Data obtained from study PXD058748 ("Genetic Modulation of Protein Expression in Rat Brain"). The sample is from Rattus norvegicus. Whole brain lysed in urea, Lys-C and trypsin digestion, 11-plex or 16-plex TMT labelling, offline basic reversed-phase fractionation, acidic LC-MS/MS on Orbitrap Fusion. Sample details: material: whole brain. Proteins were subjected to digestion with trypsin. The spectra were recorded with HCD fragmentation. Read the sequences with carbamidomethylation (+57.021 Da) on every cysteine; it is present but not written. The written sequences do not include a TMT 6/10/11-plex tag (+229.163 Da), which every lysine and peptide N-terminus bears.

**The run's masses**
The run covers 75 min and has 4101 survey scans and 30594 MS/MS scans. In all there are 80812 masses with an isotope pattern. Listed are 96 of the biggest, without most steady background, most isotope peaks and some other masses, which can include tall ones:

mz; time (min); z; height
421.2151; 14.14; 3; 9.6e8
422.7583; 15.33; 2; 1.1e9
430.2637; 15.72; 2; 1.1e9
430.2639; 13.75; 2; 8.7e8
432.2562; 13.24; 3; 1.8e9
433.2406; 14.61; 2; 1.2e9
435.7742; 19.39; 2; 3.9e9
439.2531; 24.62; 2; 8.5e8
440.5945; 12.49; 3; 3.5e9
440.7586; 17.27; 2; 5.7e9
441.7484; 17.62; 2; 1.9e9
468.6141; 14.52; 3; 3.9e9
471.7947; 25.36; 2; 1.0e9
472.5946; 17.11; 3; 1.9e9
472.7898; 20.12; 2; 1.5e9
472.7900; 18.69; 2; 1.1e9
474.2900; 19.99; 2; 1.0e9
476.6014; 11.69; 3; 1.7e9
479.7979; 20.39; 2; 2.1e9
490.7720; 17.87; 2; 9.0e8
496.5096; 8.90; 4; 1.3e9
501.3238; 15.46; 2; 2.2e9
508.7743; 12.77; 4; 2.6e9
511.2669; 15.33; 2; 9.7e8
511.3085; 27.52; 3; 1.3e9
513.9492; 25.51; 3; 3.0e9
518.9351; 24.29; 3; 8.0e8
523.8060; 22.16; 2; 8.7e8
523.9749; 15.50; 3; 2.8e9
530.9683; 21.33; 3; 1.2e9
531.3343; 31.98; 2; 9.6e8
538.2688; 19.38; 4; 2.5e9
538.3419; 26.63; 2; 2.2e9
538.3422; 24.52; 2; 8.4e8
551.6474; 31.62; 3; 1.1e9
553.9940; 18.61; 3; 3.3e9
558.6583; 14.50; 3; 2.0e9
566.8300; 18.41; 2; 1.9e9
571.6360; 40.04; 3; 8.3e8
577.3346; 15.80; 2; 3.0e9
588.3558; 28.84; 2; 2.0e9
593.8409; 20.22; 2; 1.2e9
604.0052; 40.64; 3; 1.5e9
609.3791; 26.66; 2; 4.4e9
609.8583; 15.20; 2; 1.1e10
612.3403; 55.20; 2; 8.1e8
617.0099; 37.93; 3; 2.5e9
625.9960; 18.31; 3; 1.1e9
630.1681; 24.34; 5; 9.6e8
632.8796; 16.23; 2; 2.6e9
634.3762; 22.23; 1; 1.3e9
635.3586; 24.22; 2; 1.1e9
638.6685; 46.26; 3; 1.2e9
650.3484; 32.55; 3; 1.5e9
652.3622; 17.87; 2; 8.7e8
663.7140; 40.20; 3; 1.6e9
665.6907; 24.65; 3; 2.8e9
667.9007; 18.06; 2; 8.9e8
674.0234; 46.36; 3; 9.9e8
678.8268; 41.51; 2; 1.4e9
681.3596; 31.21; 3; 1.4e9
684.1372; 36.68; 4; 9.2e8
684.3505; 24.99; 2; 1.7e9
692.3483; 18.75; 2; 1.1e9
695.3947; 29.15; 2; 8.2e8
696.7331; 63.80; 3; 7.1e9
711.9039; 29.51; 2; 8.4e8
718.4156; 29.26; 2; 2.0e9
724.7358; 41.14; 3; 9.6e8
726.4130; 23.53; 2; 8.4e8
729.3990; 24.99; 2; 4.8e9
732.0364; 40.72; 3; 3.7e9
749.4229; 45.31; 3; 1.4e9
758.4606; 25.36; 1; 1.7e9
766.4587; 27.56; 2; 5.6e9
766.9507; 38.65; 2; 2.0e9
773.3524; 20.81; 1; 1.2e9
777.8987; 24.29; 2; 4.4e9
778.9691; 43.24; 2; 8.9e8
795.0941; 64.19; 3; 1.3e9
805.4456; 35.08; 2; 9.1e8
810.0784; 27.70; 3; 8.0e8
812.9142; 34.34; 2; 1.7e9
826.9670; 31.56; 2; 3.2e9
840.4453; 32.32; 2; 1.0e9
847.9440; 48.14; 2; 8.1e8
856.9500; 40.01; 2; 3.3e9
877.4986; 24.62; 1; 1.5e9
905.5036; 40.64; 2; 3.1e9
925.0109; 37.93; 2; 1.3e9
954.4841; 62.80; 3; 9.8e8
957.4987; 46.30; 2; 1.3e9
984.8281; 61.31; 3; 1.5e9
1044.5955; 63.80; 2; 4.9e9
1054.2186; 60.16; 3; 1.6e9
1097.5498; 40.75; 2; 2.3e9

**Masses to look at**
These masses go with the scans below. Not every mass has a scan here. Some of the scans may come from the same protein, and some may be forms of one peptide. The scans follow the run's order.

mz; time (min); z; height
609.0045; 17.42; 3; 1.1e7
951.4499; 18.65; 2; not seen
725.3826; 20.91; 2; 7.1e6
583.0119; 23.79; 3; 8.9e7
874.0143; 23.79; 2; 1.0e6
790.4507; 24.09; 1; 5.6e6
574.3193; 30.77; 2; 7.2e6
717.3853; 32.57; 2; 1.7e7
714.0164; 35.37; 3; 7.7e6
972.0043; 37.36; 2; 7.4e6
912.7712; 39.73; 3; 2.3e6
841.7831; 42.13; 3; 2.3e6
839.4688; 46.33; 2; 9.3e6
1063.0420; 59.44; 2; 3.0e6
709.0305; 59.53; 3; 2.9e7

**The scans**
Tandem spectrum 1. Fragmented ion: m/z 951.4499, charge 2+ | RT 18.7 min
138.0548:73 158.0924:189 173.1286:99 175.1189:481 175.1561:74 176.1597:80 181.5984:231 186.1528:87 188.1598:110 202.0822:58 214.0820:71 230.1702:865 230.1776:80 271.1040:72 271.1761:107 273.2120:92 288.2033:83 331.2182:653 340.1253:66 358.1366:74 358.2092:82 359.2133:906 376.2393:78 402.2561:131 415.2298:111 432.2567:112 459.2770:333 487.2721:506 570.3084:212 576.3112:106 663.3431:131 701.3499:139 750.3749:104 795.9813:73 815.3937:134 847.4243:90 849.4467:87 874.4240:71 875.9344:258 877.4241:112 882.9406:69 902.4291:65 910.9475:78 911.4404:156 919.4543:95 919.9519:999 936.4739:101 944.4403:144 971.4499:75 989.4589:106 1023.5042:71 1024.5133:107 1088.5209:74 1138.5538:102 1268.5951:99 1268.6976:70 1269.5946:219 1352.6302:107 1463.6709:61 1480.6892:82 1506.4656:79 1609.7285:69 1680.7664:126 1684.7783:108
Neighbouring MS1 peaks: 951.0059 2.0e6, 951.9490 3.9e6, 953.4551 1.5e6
ID: EQM(ox)MNSSVSSGSGSLR, 85%; else EQMM(ox)NSSVSSGSGSLR, 15%
From: Disks large homolog 1 (Dlg1, A0A0G2K1M2)
Fragment assignments (top candidate):
175.1189  y1
288.2033  y2
432.2567  y4
576.3112  y6
663.3431  y7
750.3749  y8
849.4467  y9
936.4739  y10
1023.5042  y11
1268.5951  y13
359.2133  b1
487.2721  b2
158.0924  y1-NH3
271.1761  y2-NH3
358.2092  y3-NH3
415.2298  y4-NH3
919.4543  y10-NH3
570.3084  b3-CH4SO
701.3499  b4-CH4SO
815.3937  b5-CH4SO
902.4291  b6-CH4SO
989.4589  b7-CH4SO
1088.5209  b8-CH4SO
1463.6709  b13-CH4SO
331.2182  a1
459.2770  a2
202.0822  internal NS
230.1702  cleaved tag

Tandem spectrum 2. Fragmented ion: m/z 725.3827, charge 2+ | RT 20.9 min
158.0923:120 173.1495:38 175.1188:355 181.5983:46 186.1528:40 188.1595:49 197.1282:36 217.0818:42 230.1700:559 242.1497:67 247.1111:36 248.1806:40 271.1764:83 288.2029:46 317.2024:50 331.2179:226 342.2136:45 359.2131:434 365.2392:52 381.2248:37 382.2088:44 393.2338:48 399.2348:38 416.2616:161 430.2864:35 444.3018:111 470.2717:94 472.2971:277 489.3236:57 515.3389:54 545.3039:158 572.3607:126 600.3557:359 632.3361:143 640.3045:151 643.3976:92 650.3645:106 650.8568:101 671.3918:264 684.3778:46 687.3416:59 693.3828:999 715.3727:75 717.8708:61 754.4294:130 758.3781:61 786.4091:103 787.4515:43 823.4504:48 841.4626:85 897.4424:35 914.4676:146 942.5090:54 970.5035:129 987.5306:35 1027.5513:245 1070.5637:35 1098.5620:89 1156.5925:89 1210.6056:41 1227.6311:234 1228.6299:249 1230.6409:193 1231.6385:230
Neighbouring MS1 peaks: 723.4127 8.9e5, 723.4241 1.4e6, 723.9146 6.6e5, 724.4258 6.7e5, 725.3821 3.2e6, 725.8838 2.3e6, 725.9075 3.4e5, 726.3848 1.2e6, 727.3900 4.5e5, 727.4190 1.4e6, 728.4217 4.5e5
ID: ELQAM(ox)SEQLR, 99%
From: RAN binding protein 9 (Ranbp9, A0A8I5Y176)
Fragment assignments:
175.1188  y1
288.2029  y2
416.2616  y3
545.3039  y4
632.3361  y5
359.2131  b1
472.2971  b2
600.3557  b3
671.3918  b4
158.0923  y1-NH3
271.1764  y2-NH3
399.2348  y3-NH3
715.3727  y6-CH4SO
786.4091  y7-CH4SO
914.4676  y8-CH4SO
1027.5513  y9-CH4SO
754.4294  b5-CH4SO
841.4626  b6-CH4SO
970.5035  b7-CH4SO
1098.5620  b8-CH4SO
331.2179  a1
444.3018  a2
572.3607  a3
643.3976  a4
693.3828  parent-CH4SO++
230.1700  cleaved tag

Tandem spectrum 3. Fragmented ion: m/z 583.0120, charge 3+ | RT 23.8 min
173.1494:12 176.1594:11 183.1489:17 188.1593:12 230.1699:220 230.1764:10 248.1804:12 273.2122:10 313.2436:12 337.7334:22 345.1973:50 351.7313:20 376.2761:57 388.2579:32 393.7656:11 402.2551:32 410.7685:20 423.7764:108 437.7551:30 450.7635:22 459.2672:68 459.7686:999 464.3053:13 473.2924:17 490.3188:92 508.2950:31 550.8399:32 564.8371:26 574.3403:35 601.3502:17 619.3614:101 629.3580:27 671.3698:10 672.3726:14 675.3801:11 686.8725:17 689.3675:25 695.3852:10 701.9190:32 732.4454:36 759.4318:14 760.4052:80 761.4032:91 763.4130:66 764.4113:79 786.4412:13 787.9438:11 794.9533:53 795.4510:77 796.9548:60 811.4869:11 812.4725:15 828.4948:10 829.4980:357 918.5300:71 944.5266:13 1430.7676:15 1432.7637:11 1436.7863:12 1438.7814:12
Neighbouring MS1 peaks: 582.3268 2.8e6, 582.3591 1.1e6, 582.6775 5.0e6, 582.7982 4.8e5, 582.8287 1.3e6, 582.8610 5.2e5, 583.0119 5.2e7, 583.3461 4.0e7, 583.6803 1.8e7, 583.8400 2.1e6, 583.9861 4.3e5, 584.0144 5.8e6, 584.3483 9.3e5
ID: DKTDPLENK, 99%
From: Calcium/calmodulin-dependent protein kinase type IV (Camk4, P13234)
Fragment assignments:
376.2761  y1
490.3188  y2
619.3614  y3
732.4454  y4
829.4980  y5
944.5266  y6
701.9190  y8++
345.1973  b1
351.7313  b2++
402.2551  b3++
918.5300  b4
459.7686  b4++
508.2950  b5++
564.8371  b6++
629.3580  b7++
473.2924  y2-NH3
601.3502  y3-H2O
811.4869  y5-H2O
812.4725  y5-NH3
450.7635  b4-H2O++
574.3403  internal KTD
230.1699  cleaved tag

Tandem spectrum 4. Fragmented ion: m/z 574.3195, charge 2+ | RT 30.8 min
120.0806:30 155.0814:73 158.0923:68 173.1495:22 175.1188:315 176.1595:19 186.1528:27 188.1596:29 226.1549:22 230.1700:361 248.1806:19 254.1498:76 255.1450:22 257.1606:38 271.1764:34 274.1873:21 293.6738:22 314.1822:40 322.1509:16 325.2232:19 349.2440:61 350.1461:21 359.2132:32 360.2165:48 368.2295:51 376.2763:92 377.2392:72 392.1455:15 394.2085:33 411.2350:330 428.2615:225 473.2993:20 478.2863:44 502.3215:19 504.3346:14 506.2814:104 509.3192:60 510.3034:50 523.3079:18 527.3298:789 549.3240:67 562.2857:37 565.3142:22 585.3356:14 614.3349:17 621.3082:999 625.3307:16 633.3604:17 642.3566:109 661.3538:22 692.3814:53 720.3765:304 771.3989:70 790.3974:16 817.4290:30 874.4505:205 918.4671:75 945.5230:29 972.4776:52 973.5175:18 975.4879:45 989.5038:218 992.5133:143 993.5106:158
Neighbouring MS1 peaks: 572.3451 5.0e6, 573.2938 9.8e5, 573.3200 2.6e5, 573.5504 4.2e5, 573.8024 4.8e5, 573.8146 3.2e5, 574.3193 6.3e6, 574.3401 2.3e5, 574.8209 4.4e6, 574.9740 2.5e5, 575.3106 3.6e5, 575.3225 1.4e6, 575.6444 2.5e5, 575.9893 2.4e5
ID: FEDVPGVR, 99%
From: Anion exchange protein 2 (Slc4a2, P23347)
Fragment assignments:
175.1188  y1
274.1873  y2
428.2615  y4
527.3298  y5
642.3566  y6
771.3989  y7
377.2392  b1
506.2814  b2
621.3082  b3
720.3765  b4
817.4290  b5
874.4505  b6
973.5175  b7
158.0923  y1-NH3
257.1606  y2-NH3
314.1822  y3-NH3
411.2350  y4-NH3
510.3034  y5-NH3
625.3307  y6-NH3
349.2440  a1
478.2863  a2
692.3814  a4
945.5230  a7
565.3142  parent-H2O++
155.0814  internal PG
254.1498  internal VPG
120.0806  imm(F)
230.1700  cleaved tag

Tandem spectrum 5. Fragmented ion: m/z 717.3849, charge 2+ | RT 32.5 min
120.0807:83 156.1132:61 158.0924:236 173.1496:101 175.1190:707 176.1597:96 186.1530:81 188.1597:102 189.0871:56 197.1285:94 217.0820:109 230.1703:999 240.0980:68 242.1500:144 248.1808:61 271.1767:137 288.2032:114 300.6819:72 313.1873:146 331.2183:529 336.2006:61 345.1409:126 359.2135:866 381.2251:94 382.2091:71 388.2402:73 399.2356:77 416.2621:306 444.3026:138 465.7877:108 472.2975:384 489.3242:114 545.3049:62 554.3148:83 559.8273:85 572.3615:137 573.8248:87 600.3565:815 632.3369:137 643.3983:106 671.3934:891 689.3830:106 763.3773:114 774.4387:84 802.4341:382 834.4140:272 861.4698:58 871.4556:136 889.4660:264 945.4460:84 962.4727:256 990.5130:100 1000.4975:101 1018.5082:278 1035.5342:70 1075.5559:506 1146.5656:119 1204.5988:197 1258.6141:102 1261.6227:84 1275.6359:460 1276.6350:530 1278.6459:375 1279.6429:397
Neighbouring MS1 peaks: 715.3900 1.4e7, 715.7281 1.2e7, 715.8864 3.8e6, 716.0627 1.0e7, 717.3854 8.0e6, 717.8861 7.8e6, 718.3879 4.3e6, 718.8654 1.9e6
Compared with scan 2, the neutral mass is about 16.00 Da lighter. The peaks in common include that scan's b2, b3, b4, y1, y2, y3, y4 and y5.
ID: ELQAMSEQLR, 99%
From: RAN binding protein 9 (Ranbp9, A0A8I5Y176)
Fragment assignments:
175.1190  y1
288.2032  y2
416.2621  y3
545.3049  y4
632.3369  y5
763.3773  y6
834.4140  y7
962.4727  y8
1075.5559  y9
359.2135  b1
472.2975  b2
600.3565  b3
671.3934  b4
802.4341  b5
889.4660  b6
1018.5082  b7
1146.5656  b8
158.0924  y1-NH3
271.1767  y2-NH3
399.2356  y3-NH3
945.4460  y8-NH3
871.4556  b6-H2O
1000.4975  b7-H2O
331.2183  a1
444.3026  a2
572.3615  a3
643.3983  a4
774.4387  a5
861.4698  a6
990.5130  a7
189.0871  internal SE-CO
217.0820  internal SE
242.1500  internal LQ
313.1873  internal LQA
345.1409  internal SEQ
230.1703  cleaved tag

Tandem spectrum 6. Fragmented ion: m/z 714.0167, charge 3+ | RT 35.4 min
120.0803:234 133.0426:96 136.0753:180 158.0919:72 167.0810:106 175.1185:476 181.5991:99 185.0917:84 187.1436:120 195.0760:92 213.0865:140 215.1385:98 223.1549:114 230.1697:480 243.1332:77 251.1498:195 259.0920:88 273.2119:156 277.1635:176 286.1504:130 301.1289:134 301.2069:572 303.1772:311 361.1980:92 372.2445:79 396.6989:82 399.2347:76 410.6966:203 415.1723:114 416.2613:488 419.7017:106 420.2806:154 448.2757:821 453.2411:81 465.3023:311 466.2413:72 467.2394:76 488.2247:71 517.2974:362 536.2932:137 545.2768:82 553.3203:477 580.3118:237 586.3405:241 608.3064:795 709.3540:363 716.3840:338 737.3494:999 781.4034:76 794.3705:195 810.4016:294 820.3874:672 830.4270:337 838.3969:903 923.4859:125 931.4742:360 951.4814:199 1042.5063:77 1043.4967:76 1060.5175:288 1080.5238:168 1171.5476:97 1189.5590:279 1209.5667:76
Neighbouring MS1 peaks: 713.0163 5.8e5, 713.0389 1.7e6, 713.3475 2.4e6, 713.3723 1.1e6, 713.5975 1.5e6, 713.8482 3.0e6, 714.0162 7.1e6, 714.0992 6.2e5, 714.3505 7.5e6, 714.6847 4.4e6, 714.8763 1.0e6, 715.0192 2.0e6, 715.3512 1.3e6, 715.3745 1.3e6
ID: AFCETLEETNYHLQR, 99%
From: Sorting nexin-16 (Snx16, P57769)
Fragment assignments:
175.1185  y1
303.1772  y2
416.2613  y3
553.3203  y4
277.1635  y4++
716.3840  y5
830.4270  y6
931.4742  y7
466.2413  y7++
1060.5175  y8
1189.5590  y9
301.2069  b1
448.2757  b2
608.3064  b3
737.3494  b4
838.3969  b5
951.4814  b6
1080.5238  b7
1209.5667  b8
158.0919  y1-NH3
286.1504  y2-NH3
399.2347  y3-NH3
536.2932  y4-NH3
1042.5063  y8-H2O
1043.4967  y8-NH3
1171.5476  y9-H2O
820.3874  b5-H2O
273.2119  a1
420.2806  a2
580.3118  a3
709.3540  a4
810.4016  a5
923.4859  a6
187.1436  internal TL-CO
215.1385  internal TL
223.1549  internal HL-CO
243.1332  internal LE
251.1498  internal HL
259.0920  internal EE
301.1289  internal YH
415.1723  internal NYH
120.0803  imm(F)
133.0426  imm(C(cam))
136.0753  imm(Y)
230.1697  cleaved tag

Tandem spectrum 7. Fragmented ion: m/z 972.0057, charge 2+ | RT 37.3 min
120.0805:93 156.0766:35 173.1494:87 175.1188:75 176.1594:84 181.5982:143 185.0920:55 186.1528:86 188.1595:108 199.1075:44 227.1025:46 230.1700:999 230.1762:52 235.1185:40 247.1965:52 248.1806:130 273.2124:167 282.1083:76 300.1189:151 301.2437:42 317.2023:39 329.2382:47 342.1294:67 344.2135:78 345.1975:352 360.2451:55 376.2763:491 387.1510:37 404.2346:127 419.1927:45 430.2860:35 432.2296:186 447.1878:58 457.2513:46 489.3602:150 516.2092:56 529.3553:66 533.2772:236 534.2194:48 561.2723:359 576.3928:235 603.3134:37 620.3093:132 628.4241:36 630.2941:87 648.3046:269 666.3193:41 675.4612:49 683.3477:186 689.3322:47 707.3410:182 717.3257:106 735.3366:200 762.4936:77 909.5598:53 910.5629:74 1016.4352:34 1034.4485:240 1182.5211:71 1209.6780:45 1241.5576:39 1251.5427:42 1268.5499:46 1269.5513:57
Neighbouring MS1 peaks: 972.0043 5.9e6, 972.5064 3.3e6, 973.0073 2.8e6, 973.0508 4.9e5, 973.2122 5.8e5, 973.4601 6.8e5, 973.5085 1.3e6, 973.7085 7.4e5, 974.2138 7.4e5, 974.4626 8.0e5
ID: DSESSPSDFSVSLK, 99%
From: Cytoplasmic protein (Nck2, A6INR5)
Fragment assignments:
376.2763  y1
489.3602  y2
576.3928  y3
675.4612  y4
762.4936  y5
909.5598  y6
345.1975  b1
432.2296  b2
561.2723  b3
648.3046  b4
735.3366  b5
1034.4485  b8
1268.5499  b10
630.2941  b4-H2O
717.3257  b5-H2O
1016.4352  b8-H2O
317.2023  a1
404.2346  a2
533.2772  a3
620.3093  a4
707.3410  a5
185.0920  internal SP
282.1083  internal PSD-H2O
300.1189  internal PSD
387.1510  internal SPSD
447.1878  internal PSDF
534.2194  internal PSDFS
120.0805  imm(F)
230.1700  cleaved tag
1269.5513  b10 M+1

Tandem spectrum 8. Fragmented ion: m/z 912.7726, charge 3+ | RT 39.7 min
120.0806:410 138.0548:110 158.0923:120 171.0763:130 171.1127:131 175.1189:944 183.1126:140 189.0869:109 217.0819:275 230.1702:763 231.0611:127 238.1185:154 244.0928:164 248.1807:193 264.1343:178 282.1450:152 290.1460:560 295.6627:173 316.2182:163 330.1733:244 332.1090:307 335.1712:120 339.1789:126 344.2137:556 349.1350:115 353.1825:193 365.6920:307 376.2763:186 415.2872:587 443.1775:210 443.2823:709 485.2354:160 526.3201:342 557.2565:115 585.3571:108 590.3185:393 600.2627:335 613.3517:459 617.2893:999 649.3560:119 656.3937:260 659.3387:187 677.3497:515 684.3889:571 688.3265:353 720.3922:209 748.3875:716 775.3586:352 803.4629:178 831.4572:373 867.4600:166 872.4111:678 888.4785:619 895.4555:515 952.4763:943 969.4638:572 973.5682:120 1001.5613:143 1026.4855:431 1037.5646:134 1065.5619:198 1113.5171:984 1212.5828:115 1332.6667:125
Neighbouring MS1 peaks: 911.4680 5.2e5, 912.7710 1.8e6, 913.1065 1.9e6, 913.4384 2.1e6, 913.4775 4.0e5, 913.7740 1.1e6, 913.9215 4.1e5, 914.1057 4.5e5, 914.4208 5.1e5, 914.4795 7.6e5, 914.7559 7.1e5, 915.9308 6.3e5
ID: NVM(ox)SAFGLTDDQVSGPPSAPTEDR, 99%
From: RCG52996, isoform CRA_a (Tfg, Q6AYR1)
Fragment assignments:
175.1189  y1
290.1460  y2
617.2893  y5
688.3265  y6
775.3586  y7
872.4111  y8
969.4638  y9
485.2354  y9++
1026.4855  y10
1113.5171  y11
1212.5828  y12
344.2137  b1
443.2823  b2
590.3185  b3
677.3497  b4
748.3875  b5
895.4555  b6
952.4763  b7
1065.5619  b8
158.0923  y1-NH3
600.2627  y5-NH3
526.3201  b3-CH4SO
613.3517  b4-CH4SO
659.3387  b4-H2O
684.3889  b5-CH4SO
831.4572  b6-CH4SO
888.4785  b7-CH4SO
1001.5613  b8-CH4SO
1332.6667  b11-CH4SO
316.2182  a1
415.2872  a2
649.3560  a4
720.3922  a5
867.4600  a6
1037.5646  a8
171.1127  internal GL
189.0869  internal TD-CO
217.0819  internal TD
231.0611  internal DD
244.0928  internal DQ
264.1343  internal PPS-H2O
282.1450  internal PPS
332.1090  internal TDD
353.1825  internal PPSA
443.1775  internal PTED
120.0806  imm(F)
230.1702  cleaved tag

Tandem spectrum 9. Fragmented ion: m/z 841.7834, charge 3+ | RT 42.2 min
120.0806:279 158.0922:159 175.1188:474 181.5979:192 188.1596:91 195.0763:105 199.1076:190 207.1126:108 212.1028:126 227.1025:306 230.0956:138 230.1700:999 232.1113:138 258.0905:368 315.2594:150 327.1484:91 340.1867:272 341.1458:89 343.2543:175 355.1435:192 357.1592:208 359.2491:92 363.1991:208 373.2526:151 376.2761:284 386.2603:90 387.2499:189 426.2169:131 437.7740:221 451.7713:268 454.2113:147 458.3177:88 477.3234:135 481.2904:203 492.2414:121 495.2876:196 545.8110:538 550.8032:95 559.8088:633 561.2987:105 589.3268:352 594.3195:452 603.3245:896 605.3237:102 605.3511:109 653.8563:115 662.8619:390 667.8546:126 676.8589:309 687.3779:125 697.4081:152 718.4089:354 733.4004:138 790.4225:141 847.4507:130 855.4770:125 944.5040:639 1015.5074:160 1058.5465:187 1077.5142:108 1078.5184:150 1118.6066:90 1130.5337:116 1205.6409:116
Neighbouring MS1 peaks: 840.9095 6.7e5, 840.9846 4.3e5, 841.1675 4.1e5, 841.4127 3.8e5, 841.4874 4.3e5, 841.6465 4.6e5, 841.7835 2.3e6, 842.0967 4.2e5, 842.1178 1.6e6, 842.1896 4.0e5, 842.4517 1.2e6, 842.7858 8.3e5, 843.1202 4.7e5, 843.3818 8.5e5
ID: KGEESESFLNPELLETSR, 99%
From: RB binding protein 6, ubiquitin ligase (Rbbp6, A0ABK0LEQ4)
Fragment assignments:
175.1188  y1
363.1991  y3
492.2414  y4
605.3237  y5
718.4089  y6
847.4507  y7
944.5040  y8
1058.5465  y9
387.2499  b3++
451.7713  b4++
495.2876  b5++
1118.6066  b6
559.8088  b6++
1205.6409  b7
603.3245  b7++
676.8589  b8++
733.4004  b9++
790.4225  b10++
158.0922  y1-NH3
550.8032  b6-H2O++
594.3195  b7-H2O++
667.8546  b8-H2O++
199.1076  internal PE-CO
212.1028  internal NP
227.1025  internal PE
340.1867  internal PEL
341.1458  internal NPE
120.0806  imm(F)
230.1700  cleaved tag

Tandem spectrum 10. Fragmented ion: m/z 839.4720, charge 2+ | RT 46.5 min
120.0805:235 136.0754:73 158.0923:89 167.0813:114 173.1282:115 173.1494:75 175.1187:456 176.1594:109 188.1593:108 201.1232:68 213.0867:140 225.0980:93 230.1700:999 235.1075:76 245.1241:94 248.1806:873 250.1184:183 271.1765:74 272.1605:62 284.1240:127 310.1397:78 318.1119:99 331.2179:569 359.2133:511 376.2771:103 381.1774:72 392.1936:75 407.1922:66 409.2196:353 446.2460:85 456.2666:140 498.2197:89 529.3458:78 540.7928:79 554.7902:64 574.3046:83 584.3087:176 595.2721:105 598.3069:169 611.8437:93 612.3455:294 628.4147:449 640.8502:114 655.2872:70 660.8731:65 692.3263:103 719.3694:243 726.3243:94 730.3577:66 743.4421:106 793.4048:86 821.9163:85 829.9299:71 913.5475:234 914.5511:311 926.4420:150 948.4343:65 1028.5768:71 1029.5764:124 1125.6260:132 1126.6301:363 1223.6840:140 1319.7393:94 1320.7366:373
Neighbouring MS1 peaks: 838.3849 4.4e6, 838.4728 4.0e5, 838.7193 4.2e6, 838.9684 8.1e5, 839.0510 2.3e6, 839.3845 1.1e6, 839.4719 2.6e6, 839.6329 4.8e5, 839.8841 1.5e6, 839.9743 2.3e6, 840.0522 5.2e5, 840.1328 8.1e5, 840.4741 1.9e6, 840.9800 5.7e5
ID: EPPPDAVDVAGLLR, 99%
From: Malonyl-CoA-acyl carrier protein transacylase (Mcat, D3ZPF2)
Fragment assignments:
175.1187  y1
529.3458  y5
628.4147  y6
743.4421  y7
913.5475  y9
1028.5768  y10
1125.6260  y11
611.8437  y12++
1319.7393  y13
359.2133  b1
456.2666  b2
158.0923  y1-NH3
271.1765  y2-NH3
331.2179  a1
284.1240  internal PDA
310.1397  internal PPD
381.1774  internal PPDA
407.1922  internal PPPD
498.2197  internal PDAVD
595.2721  internal PPDAVD
230.1700  cleaved tag

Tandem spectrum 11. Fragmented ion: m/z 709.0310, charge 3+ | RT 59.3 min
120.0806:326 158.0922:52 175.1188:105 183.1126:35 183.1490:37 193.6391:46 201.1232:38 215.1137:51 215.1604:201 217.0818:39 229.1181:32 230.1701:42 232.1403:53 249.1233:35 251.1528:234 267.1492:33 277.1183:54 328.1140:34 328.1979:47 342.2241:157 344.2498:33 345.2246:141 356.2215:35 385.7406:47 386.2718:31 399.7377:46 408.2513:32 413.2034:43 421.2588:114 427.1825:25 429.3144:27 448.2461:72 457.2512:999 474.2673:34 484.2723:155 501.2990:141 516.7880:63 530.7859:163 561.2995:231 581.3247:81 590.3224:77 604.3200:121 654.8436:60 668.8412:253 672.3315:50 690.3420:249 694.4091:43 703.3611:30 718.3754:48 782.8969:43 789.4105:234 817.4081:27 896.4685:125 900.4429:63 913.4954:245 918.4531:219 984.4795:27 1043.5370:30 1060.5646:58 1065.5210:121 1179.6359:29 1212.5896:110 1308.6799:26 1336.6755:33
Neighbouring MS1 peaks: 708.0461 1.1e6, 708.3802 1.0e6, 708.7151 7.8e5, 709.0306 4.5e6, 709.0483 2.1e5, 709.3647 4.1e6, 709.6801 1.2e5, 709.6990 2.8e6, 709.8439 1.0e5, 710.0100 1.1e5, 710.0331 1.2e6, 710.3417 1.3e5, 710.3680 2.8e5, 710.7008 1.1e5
ID: RDPLSDFFEVESELGR, 99%
From: Calcium/calmodulin-dependent protein kinase type IV (Camk4, P13234)
Fragment assignments:
175.1188  y1
232.1403  y2
345.2246  y3
474.2673  y4
561.2995  y5
690.3420  y6
789.4105  y7
918.4531  y8
1065.5210  y9
1212.5896  y10
386.2718  b1
193.6391  b1++
501.2990  b2
251.1528  b2++
356.2215  b4++
399.7377  b5++
913.4954  b6
457.2512  b6++
1060.5646  b7
530.7859  b7++
604.3200  b8++
1336.6755  b9
668.8412  b9++
718.3754  b10++
782.8969  b11++
158.0922  y1-NH3
215.1137  y2-NH3
328.1979  y3-NH3
672.3315  y6-H2O
900.4429  y8-H2O
484.2723  b2-NH3
581.3247  b3-NH3
694.4091  b4-NH3
896.4685  b6-NH3
448.2461  b6-H2O++
1043.5370  b7-NH3
817.4081  b12-H2O++
1308.6799  a9
703.3611  parent-NH3+++
183.1126  internal LS-H2O
201.1232  internal LS
217.0818  internal ES
229.1181  internal EV
249.1233  internal FE-CO
277.1183  internal FE
413.2034  internal DPLS
120.0806  imm(F)
230.1701  cleaved tag

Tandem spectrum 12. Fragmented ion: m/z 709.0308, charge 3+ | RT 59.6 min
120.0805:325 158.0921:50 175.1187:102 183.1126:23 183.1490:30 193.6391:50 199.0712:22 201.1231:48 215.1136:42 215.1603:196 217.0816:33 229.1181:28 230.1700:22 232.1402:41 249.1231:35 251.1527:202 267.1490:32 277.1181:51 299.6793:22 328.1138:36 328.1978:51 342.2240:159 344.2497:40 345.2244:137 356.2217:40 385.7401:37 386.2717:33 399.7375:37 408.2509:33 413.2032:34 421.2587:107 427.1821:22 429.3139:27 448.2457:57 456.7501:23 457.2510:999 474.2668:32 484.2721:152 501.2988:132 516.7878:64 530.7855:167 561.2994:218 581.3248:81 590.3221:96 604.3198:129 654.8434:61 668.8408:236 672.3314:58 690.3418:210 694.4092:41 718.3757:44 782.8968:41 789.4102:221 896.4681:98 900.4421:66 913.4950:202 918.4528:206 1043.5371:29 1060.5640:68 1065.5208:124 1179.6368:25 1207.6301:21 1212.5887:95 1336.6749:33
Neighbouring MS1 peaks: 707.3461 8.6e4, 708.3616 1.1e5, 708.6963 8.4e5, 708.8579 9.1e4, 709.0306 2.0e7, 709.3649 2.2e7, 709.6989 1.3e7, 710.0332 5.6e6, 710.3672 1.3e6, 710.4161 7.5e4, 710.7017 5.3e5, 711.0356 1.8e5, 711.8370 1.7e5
Same precursor as scan 11 and at about the same time. Recurring here: that scan's y3, y4, y5, y6, y7, y8, y9 and y10.
ID: RDPLSDFFEVESELGR, 99%
From: Calcium/calmodulin-dependent protein kinase type IV (Camk4, P13234)
Fragment assignments:
175.1187  y1
232.1402  y2
345.2244  y3
474.2668  y4
561.2994  y5
690.3418  y6
789.4102  y7
918.4528  y8
1065.5208  y9
1212.5887  y10
386.2717  b1
193.6391  b1++
501.2988  b2
251.1527  b2++
299.6793  b3++
356.2217  b4++
399.7375  b5++
913.4950  b6
457.2510  b6++
1060.5640  b7
530.7855  b7++
1207.6301  b8
604.3198  b8++
1336.6749  b9
668.8408  b9++
718.3757  b10++
782.8968  b11++
158.0921  y1-NH3
215.1136  y2-NH3
328.1978  y3-NH3
672.3314  y6-H2O
900.4421  y8-H2O
484.2721  b2-NH3
581.3248  b3-NH3
694.4092  b4-NH3
896.4681  b6-NH3
448.2457  b6-H2O++
1043.5371  b7-NH3
1179.6368  a8
183.1126  internal LS-H2O
199.0712  internal ES-H2O
201.1231  internal LS
217.0816  internal ES
229.1181  internal EV
249.1231  internal FE-CO
277.1181  internal FE
413.2032  internal DPLS
120.0805  imm(F)
230.1700  cleaved tag

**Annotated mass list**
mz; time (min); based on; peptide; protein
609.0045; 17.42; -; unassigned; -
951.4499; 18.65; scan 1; EQM(ox)MNSSVSSGSGSLR (site uncertain); Dlg1
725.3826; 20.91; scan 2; ELQAM(ox)SEQLR; Ranbp9
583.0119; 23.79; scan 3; DKTDPLENK; Camk4
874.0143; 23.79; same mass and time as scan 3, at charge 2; DKTDPLENK; Camk4
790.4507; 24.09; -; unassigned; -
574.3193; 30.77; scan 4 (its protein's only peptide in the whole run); FEDVPGVR; Slc4a2 (rests on one peptide)
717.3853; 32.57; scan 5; ELQAMSEQLR; Ranbp9
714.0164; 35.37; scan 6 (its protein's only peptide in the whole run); AFCETLEETNYHLQR; Snx16 (rests on one peptide)
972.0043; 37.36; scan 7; DSESSPSDFSVSLK; Nck2
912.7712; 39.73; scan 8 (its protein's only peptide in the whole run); NVM(ox)SAFGLTDDQVSGPPSAPTEDR; Tfg (rests on one peptide)
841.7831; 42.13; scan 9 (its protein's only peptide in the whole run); KGEESESFLNPELLETSR; Rbbp6 (rests on one peptide)
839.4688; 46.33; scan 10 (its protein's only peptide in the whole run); EPPPDAVDVAGLLR; Mcat (rests on one peptide)
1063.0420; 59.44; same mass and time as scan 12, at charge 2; RDPLSDFFEVESELGR; Camk4
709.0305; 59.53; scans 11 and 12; RDPLSDFFEVESELGR; Camk4

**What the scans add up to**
- Scans 3, 11 and 12: 2 peptides of Calcium/calmodulin-dependent protein kinase type IV (Camk4, P13234). These scans cover residues 35-50 and 363-371 of its 474 residues.